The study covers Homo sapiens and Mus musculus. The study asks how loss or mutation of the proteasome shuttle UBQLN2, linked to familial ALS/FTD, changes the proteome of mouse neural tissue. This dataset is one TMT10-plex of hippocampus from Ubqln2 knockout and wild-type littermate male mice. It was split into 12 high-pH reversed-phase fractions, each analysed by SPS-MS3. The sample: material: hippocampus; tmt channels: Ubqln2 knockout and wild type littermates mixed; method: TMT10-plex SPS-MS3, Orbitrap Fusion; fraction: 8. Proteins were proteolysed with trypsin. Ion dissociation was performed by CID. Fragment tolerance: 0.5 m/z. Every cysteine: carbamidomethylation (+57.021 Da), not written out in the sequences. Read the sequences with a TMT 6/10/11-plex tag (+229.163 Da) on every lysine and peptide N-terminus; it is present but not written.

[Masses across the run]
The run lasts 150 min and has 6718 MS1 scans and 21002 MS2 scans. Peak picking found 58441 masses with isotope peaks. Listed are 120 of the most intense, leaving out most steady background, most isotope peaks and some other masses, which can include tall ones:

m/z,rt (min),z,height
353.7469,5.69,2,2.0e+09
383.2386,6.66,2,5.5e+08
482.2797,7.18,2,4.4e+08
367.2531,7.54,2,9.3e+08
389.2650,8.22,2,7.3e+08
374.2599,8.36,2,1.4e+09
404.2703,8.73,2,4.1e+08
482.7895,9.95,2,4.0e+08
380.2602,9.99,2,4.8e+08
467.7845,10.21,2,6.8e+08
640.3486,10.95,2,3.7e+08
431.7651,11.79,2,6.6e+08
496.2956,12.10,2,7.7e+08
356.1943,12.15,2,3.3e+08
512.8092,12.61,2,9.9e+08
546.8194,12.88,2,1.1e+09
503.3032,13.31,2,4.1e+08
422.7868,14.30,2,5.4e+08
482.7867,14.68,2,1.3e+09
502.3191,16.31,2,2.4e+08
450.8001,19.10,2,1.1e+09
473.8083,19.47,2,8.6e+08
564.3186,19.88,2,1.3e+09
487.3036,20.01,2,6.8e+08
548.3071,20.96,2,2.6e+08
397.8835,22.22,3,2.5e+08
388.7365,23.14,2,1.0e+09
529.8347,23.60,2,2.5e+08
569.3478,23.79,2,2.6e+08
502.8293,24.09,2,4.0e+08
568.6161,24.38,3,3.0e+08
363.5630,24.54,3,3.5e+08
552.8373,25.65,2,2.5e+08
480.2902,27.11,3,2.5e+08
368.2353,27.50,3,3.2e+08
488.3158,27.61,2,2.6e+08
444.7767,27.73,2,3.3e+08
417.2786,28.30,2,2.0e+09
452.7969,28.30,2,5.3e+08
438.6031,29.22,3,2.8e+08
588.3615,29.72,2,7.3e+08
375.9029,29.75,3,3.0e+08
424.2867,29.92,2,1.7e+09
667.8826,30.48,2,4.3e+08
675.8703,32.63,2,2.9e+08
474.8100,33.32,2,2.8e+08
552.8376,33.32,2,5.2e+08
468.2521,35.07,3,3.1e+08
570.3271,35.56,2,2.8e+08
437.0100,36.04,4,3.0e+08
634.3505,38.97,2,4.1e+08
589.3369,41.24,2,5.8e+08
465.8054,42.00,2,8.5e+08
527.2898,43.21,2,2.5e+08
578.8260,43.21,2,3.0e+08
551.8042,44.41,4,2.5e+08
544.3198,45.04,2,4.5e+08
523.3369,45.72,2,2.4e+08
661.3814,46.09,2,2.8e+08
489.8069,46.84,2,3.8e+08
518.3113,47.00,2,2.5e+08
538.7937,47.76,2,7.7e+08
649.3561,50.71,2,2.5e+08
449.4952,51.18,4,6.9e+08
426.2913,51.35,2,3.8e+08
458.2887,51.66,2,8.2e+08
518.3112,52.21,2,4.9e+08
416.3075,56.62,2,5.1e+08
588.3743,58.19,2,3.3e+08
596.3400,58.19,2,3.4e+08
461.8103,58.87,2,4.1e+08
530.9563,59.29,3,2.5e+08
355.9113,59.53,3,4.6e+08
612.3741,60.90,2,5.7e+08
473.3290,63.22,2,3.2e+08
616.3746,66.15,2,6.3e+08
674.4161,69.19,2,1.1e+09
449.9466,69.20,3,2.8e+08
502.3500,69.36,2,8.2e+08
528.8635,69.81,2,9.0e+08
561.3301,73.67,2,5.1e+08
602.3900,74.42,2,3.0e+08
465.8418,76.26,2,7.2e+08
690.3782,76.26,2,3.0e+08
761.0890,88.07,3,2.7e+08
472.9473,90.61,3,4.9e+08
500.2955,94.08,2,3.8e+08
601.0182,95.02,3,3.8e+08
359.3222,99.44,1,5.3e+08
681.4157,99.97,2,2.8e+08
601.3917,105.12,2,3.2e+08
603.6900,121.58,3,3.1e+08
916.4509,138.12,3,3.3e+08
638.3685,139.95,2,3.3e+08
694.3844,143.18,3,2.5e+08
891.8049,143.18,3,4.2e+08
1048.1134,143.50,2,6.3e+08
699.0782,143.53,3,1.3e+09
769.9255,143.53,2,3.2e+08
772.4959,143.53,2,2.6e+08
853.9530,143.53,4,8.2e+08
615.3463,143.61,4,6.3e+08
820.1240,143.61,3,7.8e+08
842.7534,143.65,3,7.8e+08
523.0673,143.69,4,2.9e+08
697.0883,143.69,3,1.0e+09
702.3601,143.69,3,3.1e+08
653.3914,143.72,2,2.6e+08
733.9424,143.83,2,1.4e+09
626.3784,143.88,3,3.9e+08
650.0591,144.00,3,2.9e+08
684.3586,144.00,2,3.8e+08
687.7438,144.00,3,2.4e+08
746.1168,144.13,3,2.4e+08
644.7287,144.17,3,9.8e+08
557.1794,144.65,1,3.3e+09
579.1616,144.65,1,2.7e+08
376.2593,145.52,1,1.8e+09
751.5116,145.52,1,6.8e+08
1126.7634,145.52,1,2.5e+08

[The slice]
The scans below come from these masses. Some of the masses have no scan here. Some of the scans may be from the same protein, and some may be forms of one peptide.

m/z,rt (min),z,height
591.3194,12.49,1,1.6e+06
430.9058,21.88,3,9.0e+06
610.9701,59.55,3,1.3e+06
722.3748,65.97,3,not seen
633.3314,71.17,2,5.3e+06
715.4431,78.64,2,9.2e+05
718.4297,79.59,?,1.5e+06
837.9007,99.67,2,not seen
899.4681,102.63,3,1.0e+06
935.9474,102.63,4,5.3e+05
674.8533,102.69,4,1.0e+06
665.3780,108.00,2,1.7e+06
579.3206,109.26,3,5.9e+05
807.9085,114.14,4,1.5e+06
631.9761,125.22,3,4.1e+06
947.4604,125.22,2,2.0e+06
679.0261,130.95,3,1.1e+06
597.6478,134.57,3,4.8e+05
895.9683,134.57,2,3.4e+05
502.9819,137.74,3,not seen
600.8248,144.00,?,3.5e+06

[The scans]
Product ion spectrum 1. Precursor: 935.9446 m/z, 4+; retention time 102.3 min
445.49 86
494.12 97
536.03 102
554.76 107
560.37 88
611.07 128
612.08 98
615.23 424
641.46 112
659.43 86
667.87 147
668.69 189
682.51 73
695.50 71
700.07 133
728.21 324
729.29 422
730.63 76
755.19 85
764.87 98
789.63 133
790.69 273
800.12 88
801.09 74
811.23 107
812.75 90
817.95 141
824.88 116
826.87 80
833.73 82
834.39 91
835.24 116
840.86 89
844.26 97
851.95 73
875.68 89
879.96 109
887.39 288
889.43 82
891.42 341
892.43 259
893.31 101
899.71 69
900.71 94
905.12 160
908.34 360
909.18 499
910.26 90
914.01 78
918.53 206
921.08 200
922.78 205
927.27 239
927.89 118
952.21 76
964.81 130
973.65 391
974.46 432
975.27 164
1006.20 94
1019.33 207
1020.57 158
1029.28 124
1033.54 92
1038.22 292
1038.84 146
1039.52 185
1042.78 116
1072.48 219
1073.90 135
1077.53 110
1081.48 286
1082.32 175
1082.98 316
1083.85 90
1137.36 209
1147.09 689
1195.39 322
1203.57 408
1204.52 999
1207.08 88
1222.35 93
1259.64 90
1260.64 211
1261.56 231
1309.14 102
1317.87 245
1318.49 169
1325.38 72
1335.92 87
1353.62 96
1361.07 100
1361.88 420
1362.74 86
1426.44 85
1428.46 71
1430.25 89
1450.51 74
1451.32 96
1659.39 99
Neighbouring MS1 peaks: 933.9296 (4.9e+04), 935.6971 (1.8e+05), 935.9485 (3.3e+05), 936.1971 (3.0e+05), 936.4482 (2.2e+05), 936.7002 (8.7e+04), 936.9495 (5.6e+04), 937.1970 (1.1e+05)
First choice: AQSVLYQSDLDESESCTAEDGATSRPLSSPPGR at M+1
Confidence: 0.50
Alternatives: AQSVLYQ(+0.98)SDLDESESCTAEDGATSRPLSSPPGR - 0.20; AQ(+0.98)SVLYQSDLDESESCTAEDGATSRPLSSPPGR - 0.10; something else - 0.20
Peak identities for the first candidate: 615.23 b4 | 728.21 b5 | 891.42 b6 | 973.65 y19^2+ | 1019.33 b7 | 1038.22 y20^2+ | 1081.48 y21^2+ | 1147.09 y32^3+ | 1203.57 y23^2+ | 1204.52 b9-17 | 1361.07 y26^2+

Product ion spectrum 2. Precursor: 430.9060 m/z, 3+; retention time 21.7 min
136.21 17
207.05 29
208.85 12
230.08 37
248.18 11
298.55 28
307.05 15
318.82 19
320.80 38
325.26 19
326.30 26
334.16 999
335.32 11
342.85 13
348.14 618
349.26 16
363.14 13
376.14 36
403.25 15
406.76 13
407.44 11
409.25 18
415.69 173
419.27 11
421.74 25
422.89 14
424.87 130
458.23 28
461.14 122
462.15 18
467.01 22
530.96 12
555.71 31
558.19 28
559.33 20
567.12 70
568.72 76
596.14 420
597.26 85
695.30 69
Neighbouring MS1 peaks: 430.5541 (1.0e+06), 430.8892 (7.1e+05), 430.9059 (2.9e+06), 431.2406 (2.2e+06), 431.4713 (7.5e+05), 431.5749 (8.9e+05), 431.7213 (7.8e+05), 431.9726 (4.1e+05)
First choice: ACPHYGK
Confidence: 0.85
Alternatives: something else - 0.15
Peak identities: 298.55 y3^2+ | 348.14 b4^2+ | 376.14 y1 | 415.69 y5^2+ | 424.87 prec-18^3+ | 458.23 b6^2+ | 461.14 b2 | 462.15 b2 M+1 | 558.19 b3 | 596.14 y3 | 597.26 y3 M+1 | 695.30 b4

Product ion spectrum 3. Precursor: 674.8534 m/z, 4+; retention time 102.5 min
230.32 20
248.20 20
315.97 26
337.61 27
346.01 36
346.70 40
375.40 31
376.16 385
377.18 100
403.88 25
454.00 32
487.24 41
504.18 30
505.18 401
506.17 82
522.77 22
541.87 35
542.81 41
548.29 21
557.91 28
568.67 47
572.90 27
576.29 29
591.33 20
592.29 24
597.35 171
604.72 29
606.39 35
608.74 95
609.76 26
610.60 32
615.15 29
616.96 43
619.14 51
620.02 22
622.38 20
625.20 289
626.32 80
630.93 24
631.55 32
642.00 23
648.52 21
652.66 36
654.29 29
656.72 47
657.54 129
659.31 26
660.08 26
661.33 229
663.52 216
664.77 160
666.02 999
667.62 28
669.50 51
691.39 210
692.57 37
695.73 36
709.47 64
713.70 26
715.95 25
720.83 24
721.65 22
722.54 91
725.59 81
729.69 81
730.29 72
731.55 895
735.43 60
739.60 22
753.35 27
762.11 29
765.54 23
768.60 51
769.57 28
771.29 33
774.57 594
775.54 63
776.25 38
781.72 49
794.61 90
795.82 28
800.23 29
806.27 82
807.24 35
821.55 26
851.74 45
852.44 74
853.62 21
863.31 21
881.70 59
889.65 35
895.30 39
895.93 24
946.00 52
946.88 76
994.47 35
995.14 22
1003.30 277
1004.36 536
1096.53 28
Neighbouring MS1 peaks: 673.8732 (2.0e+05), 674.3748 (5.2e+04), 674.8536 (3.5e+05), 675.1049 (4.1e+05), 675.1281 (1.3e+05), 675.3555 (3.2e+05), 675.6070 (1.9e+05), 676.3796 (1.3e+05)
First choice: KQEEATALEEDSTDWEK
Confidence: 0.99
Alternatives: none
Peak identities: 376.16 y1 | 377.18 y1 M+1 | 505.18 y2 | 506.17 y2 M+1 | 608.74 b7^2+ | 691.39 y3 | 692.57 y3 M+1 | 729.69 b9^2+ | 794.61 b10^2+ | 806.27 y4 | 807.24 y4 M+1 | 1003.30 b14^2+

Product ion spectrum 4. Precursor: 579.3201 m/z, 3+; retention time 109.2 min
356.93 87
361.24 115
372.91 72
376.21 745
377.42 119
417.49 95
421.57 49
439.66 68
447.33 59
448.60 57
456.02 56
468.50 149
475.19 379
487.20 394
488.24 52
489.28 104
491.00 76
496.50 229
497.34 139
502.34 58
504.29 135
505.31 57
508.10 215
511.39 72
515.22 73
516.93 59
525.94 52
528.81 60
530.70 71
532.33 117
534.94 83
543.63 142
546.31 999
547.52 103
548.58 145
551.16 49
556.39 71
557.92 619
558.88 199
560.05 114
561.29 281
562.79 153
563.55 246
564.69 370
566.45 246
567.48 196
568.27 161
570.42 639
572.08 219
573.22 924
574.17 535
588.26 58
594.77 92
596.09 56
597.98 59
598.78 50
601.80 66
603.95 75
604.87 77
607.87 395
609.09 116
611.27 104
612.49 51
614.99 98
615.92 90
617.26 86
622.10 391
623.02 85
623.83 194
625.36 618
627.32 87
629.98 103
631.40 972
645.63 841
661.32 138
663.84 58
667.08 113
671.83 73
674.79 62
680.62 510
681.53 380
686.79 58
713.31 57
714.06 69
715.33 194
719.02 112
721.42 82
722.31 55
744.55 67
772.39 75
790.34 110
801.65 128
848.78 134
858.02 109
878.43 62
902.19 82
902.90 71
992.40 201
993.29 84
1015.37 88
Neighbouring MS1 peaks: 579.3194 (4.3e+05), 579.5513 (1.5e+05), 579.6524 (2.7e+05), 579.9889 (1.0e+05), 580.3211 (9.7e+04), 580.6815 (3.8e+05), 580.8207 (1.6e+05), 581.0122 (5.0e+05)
First choice: LMLQYGGVASPSQR
Confidence: 0.95
Alternatives: none
Peak identities: 487.20 y4 | 488.24 y4 M+1 | 511.39 y10^2+ | 546.31 b8^2+ | 625.36 b10^2+ | 715.33 b4 | 878.43 b5 | 992.40 b7 | 993.29 b7 M+1

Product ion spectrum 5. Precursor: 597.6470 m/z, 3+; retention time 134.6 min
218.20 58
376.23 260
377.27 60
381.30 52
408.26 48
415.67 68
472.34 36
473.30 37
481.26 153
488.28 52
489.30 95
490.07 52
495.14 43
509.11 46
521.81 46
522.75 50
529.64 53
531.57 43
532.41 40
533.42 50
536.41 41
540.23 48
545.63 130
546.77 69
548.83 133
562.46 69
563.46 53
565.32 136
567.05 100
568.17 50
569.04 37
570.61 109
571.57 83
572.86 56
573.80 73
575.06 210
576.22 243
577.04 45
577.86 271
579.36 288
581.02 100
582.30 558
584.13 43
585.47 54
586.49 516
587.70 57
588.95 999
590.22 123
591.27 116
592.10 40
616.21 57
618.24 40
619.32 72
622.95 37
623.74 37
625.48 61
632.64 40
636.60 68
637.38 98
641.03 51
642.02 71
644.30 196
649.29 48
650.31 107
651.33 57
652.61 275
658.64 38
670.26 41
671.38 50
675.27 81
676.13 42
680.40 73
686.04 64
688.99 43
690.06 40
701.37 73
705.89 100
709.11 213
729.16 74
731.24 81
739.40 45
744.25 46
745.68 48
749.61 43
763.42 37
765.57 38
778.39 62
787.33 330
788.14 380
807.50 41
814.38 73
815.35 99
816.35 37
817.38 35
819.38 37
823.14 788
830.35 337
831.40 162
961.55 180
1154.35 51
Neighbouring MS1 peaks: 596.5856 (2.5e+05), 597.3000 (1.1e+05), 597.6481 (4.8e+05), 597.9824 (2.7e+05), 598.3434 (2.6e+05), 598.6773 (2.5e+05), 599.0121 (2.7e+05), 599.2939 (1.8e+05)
First choice: FPAVGEPNIQQYAQ
Confidence: 0.90
Alternatives: none
Peak identities: 218.20 y2 | 381.30 y3 | 509.11 y4 | 577.86 b9^2+ | 637.38 y5 | 644.30 b4 | 701.37 b5 | 705.89 b11^2+ | 787.33 b12^2+ | 823.14 b13^2+ | 830.35 b6 | 831.40 b6 M+1 | 961.55 y8

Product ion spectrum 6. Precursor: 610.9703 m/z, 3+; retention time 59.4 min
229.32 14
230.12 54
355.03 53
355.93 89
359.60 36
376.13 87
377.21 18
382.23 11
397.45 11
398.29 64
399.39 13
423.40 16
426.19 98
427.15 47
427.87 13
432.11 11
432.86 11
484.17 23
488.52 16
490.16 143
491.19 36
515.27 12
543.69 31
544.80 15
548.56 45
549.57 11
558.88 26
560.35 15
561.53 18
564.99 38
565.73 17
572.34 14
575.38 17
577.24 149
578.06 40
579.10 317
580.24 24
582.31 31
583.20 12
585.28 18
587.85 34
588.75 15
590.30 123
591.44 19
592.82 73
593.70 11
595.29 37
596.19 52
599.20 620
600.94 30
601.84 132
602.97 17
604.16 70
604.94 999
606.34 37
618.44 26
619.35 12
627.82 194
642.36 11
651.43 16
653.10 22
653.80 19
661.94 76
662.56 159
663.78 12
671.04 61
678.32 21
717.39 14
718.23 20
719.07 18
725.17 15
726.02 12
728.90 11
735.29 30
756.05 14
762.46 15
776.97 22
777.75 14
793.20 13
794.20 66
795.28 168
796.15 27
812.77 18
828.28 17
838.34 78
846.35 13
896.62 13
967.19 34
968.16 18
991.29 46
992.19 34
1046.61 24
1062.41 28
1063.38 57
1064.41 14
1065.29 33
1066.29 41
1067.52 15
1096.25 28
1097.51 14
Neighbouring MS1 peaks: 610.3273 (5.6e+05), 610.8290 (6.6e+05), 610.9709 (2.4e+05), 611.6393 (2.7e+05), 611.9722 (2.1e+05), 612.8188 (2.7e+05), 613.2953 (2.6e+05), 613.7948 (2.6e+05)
First choice: GCDYLEEGTSNK
Confidence: 0.99
Alternatives: none
Peak identities: 376.13 y1 | 377.21 y1 M+1 | 484.17 b6^2+ | 490.16 y2 | 491.19 y2 M+1 | 577.24 y3 | 578.06 y3 M+1 | 604.94 prec-18^3+ | 627.82 b9^2+ | 678.32 y4 | 735.29 y5 | 838.34 b5 | 967.19 b6 | 968.16 b6 M+1 | 1096.25 b7

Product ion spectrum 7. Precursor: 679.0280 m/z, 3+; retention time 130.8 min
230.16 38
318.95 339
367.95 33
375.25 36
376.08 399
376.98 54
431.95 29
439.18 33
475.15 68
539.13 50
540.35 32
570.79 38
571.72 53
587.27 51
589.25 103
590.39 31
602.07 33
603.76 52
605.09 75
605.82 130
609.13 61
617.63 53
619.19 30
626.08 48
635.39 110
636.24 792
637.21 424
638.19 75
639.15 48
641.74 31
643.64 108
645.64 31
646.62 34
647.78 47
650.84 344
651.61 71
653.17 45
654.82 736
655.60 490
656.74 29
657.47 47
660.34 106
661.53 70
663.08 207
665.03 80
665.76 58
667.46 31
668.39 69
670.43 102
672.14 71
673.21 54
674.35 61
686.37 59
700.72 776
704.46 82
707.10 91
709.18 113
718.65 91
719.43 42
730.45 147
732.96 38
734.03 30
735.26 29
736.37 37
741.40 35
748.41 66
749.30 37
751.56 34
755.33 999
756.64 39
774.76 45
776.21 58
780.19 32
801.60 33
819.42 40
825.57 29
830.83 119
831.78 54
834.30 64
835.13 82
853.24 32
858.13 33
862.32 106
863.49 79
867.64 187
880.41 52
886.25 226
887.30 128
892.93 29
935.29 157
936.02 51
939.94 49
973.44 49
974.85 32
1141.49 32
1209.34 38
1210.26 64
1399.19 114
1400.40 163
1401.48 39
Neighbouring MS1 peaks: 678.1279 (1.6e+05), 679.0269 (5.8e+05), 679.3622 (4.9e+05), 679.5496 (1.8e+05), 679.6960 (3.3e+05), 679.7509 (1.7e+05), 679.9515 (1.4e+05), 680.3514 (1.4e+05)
First choice: YLEVQYDCVPYK
Confidence: 0.90
Alternatives: none
Peak identities: 318.95 y3^2+ | 376.08 y1 | 376.98 y1 M+1 | 539.13 y2 | 587.27 y7^2+ | 635.39 b3 | 636.24 y3 | 637.21 y3 M+1 | 650.84 b8^2+ | 700.72 y9^2+ or b9^2+ | 830.83 b11^2+ | 862.32 b5 | 1400.40 y9 | 1401.48 y9 M+1

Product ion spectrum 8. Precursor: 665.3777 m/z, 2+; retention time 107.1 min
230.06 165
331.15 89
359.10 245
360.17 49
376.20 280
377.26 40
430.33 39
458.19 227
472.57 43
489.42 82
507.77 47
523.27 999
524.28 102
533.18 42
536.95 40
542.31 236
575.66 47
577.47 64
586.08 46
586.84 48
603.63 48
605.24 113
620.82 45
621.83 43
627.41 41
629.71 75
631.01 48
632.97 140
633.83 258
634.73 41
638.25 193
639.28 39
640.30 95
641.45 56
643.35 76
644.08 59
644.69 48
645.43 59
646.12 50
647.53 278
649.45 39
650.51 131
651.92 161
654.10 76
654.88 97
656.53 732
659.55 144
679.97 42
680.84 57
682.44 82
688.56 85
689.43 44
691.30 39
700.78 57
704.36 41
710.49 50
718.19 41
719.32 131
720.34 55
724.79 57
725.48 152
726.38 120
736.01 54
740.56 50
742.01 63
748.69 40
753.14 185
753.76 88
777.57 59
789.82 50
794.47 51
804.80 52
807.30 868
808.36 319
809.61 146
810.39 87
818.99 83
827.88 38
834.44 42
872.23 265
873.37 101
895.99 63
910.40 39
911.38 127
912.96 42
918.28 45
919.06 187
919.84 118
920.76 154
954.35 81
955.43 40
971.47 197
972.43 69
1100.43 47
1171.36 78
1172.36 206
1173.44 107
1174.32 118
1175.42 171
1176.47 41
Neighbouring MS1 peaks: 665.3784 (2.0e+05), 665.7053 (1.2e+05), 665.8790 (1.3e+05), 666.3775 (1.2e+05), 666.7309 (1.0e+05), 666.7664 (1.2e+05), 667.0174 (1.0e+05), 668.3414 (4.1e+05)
First choice: EVFSDFK
Confidence: 0.98
Alternatives: none
Peak identities: 331.15 a1 | 359.10 b1 | 360.17 b1 M+1 | 376.20 y1 | 377.26 y1 M+1 | 458.19 b2 | 523.27 y2 | 524.28 y2 M+1 | 605.24 b3 | 638.25 y3 | 639.28 y3 M+1 | 656.53 prec-18^2+ | 807.30 b5 | 808.36 b5 M+1 | 954.35 b6 | 955.43 b6 M+1 | 971.47 y6 | 972.43 y6 M+1

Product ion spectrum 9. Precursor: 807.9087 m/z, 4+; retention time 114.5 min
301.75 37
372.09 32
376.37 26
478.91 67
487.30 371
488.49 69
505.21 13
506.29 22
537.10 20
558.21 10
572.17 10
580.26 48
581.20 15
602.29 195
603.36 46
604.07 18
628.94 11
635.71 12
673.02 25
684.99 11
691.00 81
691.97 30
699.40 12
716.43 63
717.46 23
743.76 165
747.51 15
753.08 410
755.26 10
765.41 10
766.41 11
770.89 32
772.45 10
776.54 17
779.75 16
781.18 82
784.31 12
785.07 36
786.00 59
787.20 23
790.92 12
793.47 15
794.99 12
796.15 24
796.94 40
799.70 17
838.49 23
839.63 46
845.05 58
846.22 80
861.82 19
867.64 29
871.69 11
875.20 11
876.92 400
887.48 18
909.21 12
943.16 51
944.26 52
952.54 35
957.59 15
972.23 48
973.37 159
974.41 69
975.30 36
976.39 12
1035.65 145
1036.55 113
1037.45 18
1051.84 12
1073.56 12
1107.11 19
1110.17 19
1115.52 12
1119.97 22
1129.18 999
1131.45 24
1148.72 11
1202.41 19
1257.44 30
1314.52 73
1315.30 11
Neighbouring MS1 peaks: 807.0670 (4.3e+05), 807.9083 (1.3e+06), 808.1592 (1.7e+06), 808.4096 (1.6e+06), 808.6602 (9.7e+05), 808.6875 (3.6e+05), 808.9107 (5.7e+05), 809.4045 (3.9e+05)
First choice: CLHSVGQPLTGHGDPVGQWPCNPEK
Confidence: 0.99
Alternatives: none
Peak identities: 301.75 y3^2+ | 376.37 y1 | 487.30 y6^2+ or y2-18 | 580.26 y7^2+ | 602.29 y3 | 603.36 y3 M+1 | 673.02 y9^2+ | 716.43 y4 | 717.46 y4 M+1 | 753.08 b19^3+ | 770.89 y11^2+ | 845.05 b14^2+ | 876.92 b22^3+ | 943.16 b16^2+ | 973.37 y6 | 974.41 y6 M+1 | 1035.65 b18^2+

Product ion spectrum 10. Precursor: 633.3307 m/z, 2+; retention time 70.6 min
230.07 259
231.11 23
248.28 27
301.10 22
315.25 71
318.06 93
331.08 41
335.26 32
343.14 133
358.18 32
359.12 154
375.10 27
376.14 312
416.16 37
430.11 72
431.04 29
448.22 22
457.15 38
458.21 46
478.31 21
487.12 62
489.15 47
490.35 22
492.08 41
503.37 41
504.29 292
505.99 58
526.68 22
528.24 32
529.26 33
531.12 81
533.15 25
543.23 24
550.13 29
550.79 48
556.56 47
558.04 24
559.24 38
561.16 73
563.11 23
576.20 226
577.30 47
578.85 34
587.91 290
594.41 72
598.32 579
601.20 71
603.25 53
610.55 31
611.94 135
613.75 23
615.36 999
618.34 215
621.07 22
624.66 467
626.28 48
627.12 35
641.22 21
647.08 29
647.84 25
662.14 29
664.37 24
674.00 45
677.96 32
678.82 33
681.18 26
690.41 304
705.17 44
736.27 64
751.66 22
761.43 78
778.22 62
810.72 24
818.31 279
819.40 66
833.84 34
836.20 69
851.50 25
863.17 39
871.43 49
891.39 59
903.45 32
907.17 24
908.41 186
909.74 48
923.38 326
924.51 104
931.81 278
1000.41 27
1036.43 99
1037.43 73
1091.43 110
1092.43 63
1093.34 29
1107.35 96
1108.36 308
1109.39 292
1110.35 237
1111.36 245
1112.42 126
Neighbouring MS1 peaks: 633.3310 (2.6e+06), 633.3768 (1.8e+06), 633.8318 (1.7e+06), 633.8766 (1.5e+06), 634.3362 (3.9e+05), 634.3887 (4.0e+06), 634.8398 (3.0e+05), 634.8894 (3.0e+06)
First choice: LSMEQICR
Confidence: 0.99
Alternatives: none
Peak identities: 315.25 a1 | 318.06 y2-17 | 343.14 b1 | 448.22 y3 | 543.23 b3-18 | 561.16 b3 | 576.20 y4 | 577.30 y4 M+1 | 624.66 prec-18^2+ | 690.41 b4 | 705.17 y5 | 818.31 b5 | 819.40 b5 M+1 | 836.20 y6 | 923.38 y7 | 924.51 y7 M+1 | 1091.43 b7 | 1092.43 b7 M+1

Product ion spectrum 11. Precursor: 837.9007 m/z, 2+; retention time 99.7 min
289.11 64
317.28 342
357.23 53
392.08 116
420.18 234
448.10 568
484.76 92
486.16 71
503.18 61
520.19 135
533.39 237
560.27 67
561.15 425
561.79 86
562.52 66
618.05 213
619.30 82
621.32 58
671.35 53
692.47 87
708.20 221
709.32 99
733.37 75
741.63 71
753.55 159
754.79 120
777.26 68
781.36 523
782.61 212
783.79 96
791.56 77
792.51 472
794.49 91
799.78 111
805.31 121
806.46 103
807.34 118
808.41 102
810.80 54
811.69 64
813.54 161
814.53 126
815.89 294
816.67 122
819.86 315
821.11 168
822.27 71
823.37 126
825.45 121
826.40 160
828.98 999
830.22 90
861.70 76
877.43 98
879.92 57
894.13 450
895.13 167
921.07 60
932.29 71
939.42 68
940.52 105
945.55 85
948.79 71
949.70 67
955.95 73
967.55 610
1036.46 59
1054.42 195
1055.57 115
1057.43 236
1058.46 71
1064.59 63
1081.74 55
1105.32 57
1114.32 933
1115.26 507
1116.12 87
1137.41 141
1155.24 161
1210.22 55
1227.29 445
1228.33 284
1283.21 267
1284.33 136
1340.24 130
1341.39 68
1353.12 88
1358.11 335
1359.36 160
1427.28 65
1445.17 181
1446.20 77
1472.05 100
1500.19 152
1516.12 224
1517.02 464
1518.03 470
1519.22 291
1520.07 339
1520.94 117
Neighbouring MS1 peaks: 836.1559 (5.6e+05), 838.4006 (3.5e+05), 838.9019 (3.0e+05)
First choice: SMLGYWSTQGCR
Confidence: 0.99
Alternatives: none
Peak identities: 289.11 a1 | 317.28 b1 | 392.08 y3 | 420.18 a2 | 448.10 b2 | 503.18 y4-17 | 520.19 y4 | 533.39 a3 | 561.15 b3 | 618.05 b4 | 621.32 y5 | 708.20 y6 | 709.32 y6 M+1 | 781.36 b5 | 828.98 prec-18^2+ | 894.13 y7 | 895.13 y7 M+1 | 939.42 a6 | 967.55 b6 | 1036.46 b7-18 | 1054.42 b7 | 1055.57 b7 M+1 | 1057.43 y8 | 1058.46 y8 M+1 | 1114.32 y9 | 1115.26 y9 M+1 | 1137.41 b8-18 | 1155.24 b8 | 1227.29 y10 | 1228.33 y10 M+1 | 1358.11 y11

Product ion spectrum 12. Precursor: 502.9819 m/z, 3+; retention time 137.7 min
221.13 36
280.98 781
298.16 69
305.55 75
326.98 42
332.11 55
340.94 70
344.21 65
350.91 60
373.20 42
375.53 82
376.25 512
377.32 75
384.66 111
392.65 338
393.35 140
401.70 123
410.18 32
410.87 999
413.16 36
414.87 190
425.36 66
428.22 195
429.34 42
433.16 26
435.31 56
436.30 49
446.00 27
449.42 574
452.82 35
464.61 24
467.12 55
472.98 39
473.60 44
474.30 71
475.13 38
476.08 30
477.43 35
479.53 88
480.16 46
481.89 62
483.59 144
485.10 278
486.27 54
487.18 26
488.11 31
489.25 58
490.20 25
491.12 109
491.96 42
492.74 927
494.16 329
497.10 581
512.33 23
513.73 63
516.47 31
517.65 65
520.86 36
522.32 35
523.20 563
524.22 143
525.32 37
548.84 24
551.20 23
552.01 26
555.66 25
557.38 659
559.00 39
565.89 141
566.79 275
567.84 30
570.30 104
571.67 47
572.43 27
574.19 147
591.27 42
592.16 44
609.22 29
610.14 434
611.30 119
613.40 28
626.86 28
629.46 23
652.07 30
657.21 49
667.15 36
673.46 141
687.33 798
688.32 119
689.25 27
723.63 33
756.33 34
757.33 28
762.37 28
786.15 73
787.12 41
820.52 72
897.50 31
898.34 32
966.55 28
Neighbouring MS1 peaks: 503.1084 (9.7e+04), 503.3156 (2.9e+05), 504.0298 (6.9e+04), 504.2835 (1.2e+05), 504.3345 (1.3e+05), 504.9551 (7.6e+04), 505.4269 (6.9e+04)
First choice: TTAALPLSFK
Confidence: 0.99
Alternatives: none
Peak identities: 376.25 y1 | 377.32 y1 M+1 | 392.65 b6^2+ | 401.70 y5-18^2+ | 410.87 y5^2+ | 449.42 b7^2+ | 483.59 b8-18^2+ | 485.10 b3-18 | 486.27 b3-18 M+1 | 492.74 b8^2+ | 497.10 prec-18^3+ | 523.20 y2 | 524.22 y2 M+1 | 557.38 b9-18^2+ | 566.79 b9^2+ | 574.19 b4 | 610.14 y3 | 611.30 y3 M+1 | 687.33 b5 | 688.32 b5 M+1 | 897.50 b7

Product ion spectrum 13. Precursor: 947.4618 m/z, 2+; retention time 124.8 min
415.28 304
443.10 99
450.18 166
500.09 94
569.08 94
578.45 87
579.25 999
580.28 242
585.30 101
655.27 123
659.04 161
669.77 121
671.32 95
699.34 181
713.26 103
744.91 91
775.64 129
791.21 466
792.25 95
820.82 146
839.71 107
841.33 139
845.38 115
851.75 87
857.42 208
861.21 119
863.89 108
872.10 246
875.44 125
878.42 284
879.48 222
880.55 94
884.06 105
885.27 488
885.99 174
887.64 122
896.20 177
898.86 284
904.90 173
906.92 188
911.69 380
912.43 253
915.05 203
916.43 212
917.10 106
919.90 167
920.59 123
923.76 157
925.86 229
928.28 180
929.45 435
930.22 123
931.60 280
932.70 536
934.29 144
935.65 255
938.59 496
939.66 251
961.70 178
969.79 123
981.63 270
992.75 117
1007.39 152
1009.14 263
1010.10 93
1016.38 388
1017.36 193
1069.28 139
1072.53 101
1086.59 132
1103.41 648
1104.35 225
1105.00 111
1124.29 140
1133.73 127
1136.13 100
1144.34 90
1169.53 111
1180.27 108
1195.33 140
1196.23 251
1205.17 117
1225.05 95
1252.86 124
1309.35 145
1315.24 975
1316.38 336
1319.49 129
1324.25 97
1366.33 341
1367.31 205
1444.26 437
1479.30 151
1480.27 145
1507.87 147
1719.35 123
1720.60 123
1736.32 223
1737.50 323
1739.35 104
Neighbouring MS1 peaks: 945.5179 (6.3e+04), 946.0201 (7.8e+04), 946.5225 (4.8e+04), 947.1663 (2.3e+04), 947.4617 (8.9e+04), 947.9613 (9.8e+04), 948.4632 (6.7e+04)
First choice: GQLGNWMSPDEFQR
Confidence: 0.99
Alternatives: none
Peak identities: 415.28 b2 | 450.18 y3 | 500.09 a3 | 579.25 y4 | 580.28 y4 M+1 | 585.30 b4 | 655.27 y10^2+ | 671.32 a5 | 699.34 b5 | 791.21 y6 | 792.25 y6 M+1 | 857.42 a6 | 861.21 y7-17 | 878.42 y7 | 885.27 b6 | 938.59 prec-18^2+ | 1009.14 y8 | 1010.10 y8 M+1 | 1016.38 b7 | 1017.36 b7 M+1 | 1103.41 b8 | 1104.35 b8 M+1 | 1195.33 y9 | 1309.35 y10 | 1315.24 b10 | 1316.38 b10 M+1 | 1366.33 y11 | 1367.31 y11 M+1

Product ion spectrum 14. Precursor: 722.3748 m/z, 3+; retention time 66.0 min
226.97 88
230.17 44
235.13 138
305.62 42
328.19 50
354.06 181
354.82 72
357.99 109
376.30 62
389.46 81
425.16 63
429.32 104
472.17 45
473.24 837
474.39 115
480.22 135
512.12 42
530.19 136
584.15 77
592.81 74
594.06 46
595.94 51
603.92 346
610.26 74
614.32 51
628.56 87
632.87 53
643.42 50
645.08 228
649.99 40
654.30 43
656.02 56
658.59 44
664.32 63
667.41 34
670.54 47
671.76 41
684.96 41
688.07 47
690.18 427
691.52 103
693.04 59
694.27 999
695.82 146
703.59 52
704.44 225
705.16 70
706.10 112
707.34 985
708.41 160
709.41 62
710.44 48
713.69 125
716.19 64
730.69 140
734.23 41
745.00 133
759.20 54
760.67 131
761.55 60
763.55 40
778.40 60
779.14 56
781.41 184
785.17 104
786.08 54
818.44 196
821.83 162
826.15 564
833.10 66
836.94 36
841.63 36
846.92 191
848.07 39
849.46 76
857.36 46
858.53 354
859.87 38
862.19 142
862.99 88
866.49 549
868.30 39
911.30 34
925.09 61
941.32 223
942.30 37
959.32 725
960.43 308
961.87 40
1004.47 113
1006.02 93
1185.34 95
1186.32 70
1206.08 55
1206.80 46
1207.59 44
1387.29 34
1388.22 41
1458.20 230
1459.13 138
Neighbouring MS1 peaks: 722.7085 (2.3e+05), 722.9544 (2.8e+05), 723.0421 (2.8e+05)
First choice: QGDDGGVTPEMAAPHPK
Confidence: 0.99
Alternatives: none
Peak identities: 354.06 y4^2+ | 357.99 b1 | 376.30 y1 | 473.24 y2 | 474.39 y2 M+1 | 480.22 b8^2+ | 512.12 b3-18 | 530.19 b3 | 603.92 y9^2+ | 610.26 y3 | 645.08 b4 | 654.30 y10^2+ | 694.27 b12^2+ | 707.34 y4 | 708.41 y4 M+1 | 759.20 b6 | 760.67 y13^2+ | 818.44 y14^2+ | 846.92 b15^2+ | 849.46 y6 | 858.53 b7 | 941.32 b8-18 | 942.30 b8-18 M+1 | 959.32 b8 | 960.43 b8 M+1 | 1185.34 b10 | 1186.32 b10 M+1

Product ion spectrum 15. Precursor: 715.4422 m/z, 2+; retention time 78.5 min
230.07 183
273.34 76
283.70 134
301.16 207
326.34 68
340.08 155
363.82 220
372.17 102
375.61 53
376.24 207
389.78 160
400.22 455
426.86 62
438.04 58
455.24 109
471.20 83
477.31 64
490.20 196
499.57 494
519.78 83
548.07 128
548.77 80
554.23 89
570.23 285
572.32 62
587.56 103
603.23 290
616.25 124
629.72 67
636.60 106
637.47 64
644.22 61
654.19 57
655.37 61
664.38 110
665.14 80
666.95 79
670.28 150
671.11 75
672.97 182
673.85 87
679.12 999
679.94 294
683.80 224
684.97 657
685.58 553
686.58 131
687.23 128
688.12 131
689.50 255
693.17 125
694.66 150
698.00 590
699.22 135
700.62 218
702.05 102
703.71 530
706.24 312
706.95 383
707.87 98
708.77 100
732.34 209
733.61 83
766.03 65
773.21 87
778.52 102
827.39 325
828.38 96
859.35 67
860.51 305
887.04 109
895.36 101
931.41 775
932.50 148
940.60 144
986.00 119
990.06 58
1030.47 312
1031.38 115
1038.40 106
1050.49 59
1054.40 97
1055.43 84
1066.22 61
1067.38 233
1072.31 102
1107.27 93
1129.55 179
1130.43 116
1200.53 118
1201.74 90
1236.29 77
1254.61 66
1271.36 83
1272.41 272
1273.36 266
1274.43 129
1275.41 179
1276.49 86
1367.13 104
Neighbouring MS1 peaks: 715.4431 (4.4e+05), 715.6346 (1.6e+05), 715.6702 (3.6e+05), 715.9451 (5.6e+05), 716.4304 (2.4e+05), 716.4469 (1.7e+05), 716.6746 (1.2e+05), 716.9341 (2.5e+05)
First choice: AVVAQELNK
Confidence: 0.99
Alternatives: none
Peak identities: 301.16 b1 | 372.17 a2 | 376.24 y1 | 400.22 b2 | 471.20 a3 | 490.20 y2 | 570.23 b4 | 603.23 y3 | 706.24 prec-18^2+ | 732.34 y4 | 827.39 b6 | 828.38 b6 M+1 | 860.51 y5 | 931.41 y6 | 932.50 y6 M+1 | 940.60 b7 | 1030.47 y7 | 1031.38 y7 M+1 | 1129.55 y8 | 1130.43 y8 M+1

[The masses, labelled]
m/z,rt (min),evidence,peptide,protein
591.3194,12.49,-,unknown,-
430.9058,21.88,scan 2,ACPHYGK,Agpat4
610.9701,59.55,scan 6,GCDYLEEGTSNK,Senp7
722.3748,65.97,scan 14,QGDDGGVTPEMAAPHPK,Senp7
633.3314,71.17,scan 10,LSMEQICR,Sik3
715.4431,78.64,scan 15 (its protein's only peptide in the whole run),AVVAQELNK,Snx19 (rests on one peptide)
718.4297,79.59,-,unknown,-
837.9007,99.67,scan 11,SMLGYWSTQGCR,Adgrl1
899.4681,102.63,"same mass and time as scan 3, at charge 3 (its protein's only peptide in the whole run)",KQEEATALEEDSTDWEK,Syap1 (rests on one peptide)
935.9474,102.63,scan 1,AQSVLYQSDLDESESCTAEDGATSRPLSSPPGR at M+1 (uncertain),"Adgrl1, if the peptide is right"
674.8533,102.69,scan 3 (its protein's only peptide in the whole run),KQEEATALEEDSTDWEK,Syap1 (rests on one peptide)
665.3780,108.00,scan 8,EVFSDFK,Ube4b
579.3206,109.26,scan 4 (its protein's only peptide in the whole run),LMLQYGGVASPSQR,Slc25a32 (rests on one peptide)
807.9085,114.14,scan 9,CLHSVGQPLTGHGDPVGQWPCNPEK,Pck2
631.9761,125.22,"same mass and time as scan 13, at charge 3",GQLGNWMSPDEFQR,Pck2
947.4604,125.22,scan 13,GQLGNWMSPDEFQR,Pck2
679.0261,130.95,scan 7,YLEVQYDCVPYK,a variant or close relative of Adgrl1
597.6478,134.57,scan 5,FPAVGEPNIQQYAQ,Ogt
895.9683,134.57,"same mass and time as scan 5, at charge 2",FPAVGEPNIQQYAQ,Ogt
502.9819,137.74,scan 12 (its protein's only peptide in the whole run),TTAALPLSFK,Chrm3 (rests on one peptide)
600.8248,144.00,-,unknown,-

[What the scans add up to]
- Scans 6 and 14: 2 peptides of Sentrin-specific protease 7 (Senp7, Q8BUH8). These scans cover residues 241-257 and 265-276 of its 1037 residues.
- Scans 7 and 11: 2 peptides of Adhesion G protein-coupled receptor L1 (Adgrl1, Q80TR1) or of its close relatives. Scan 1 may belong here too.
- Scans 9 and 13: 2 peptides of Phosphoenolpyruvate carboxykinase [GTP], mitochondrial (Pck2, Q8BH04). These scans cover residues 129-142 and 210-234 of its 640 residues.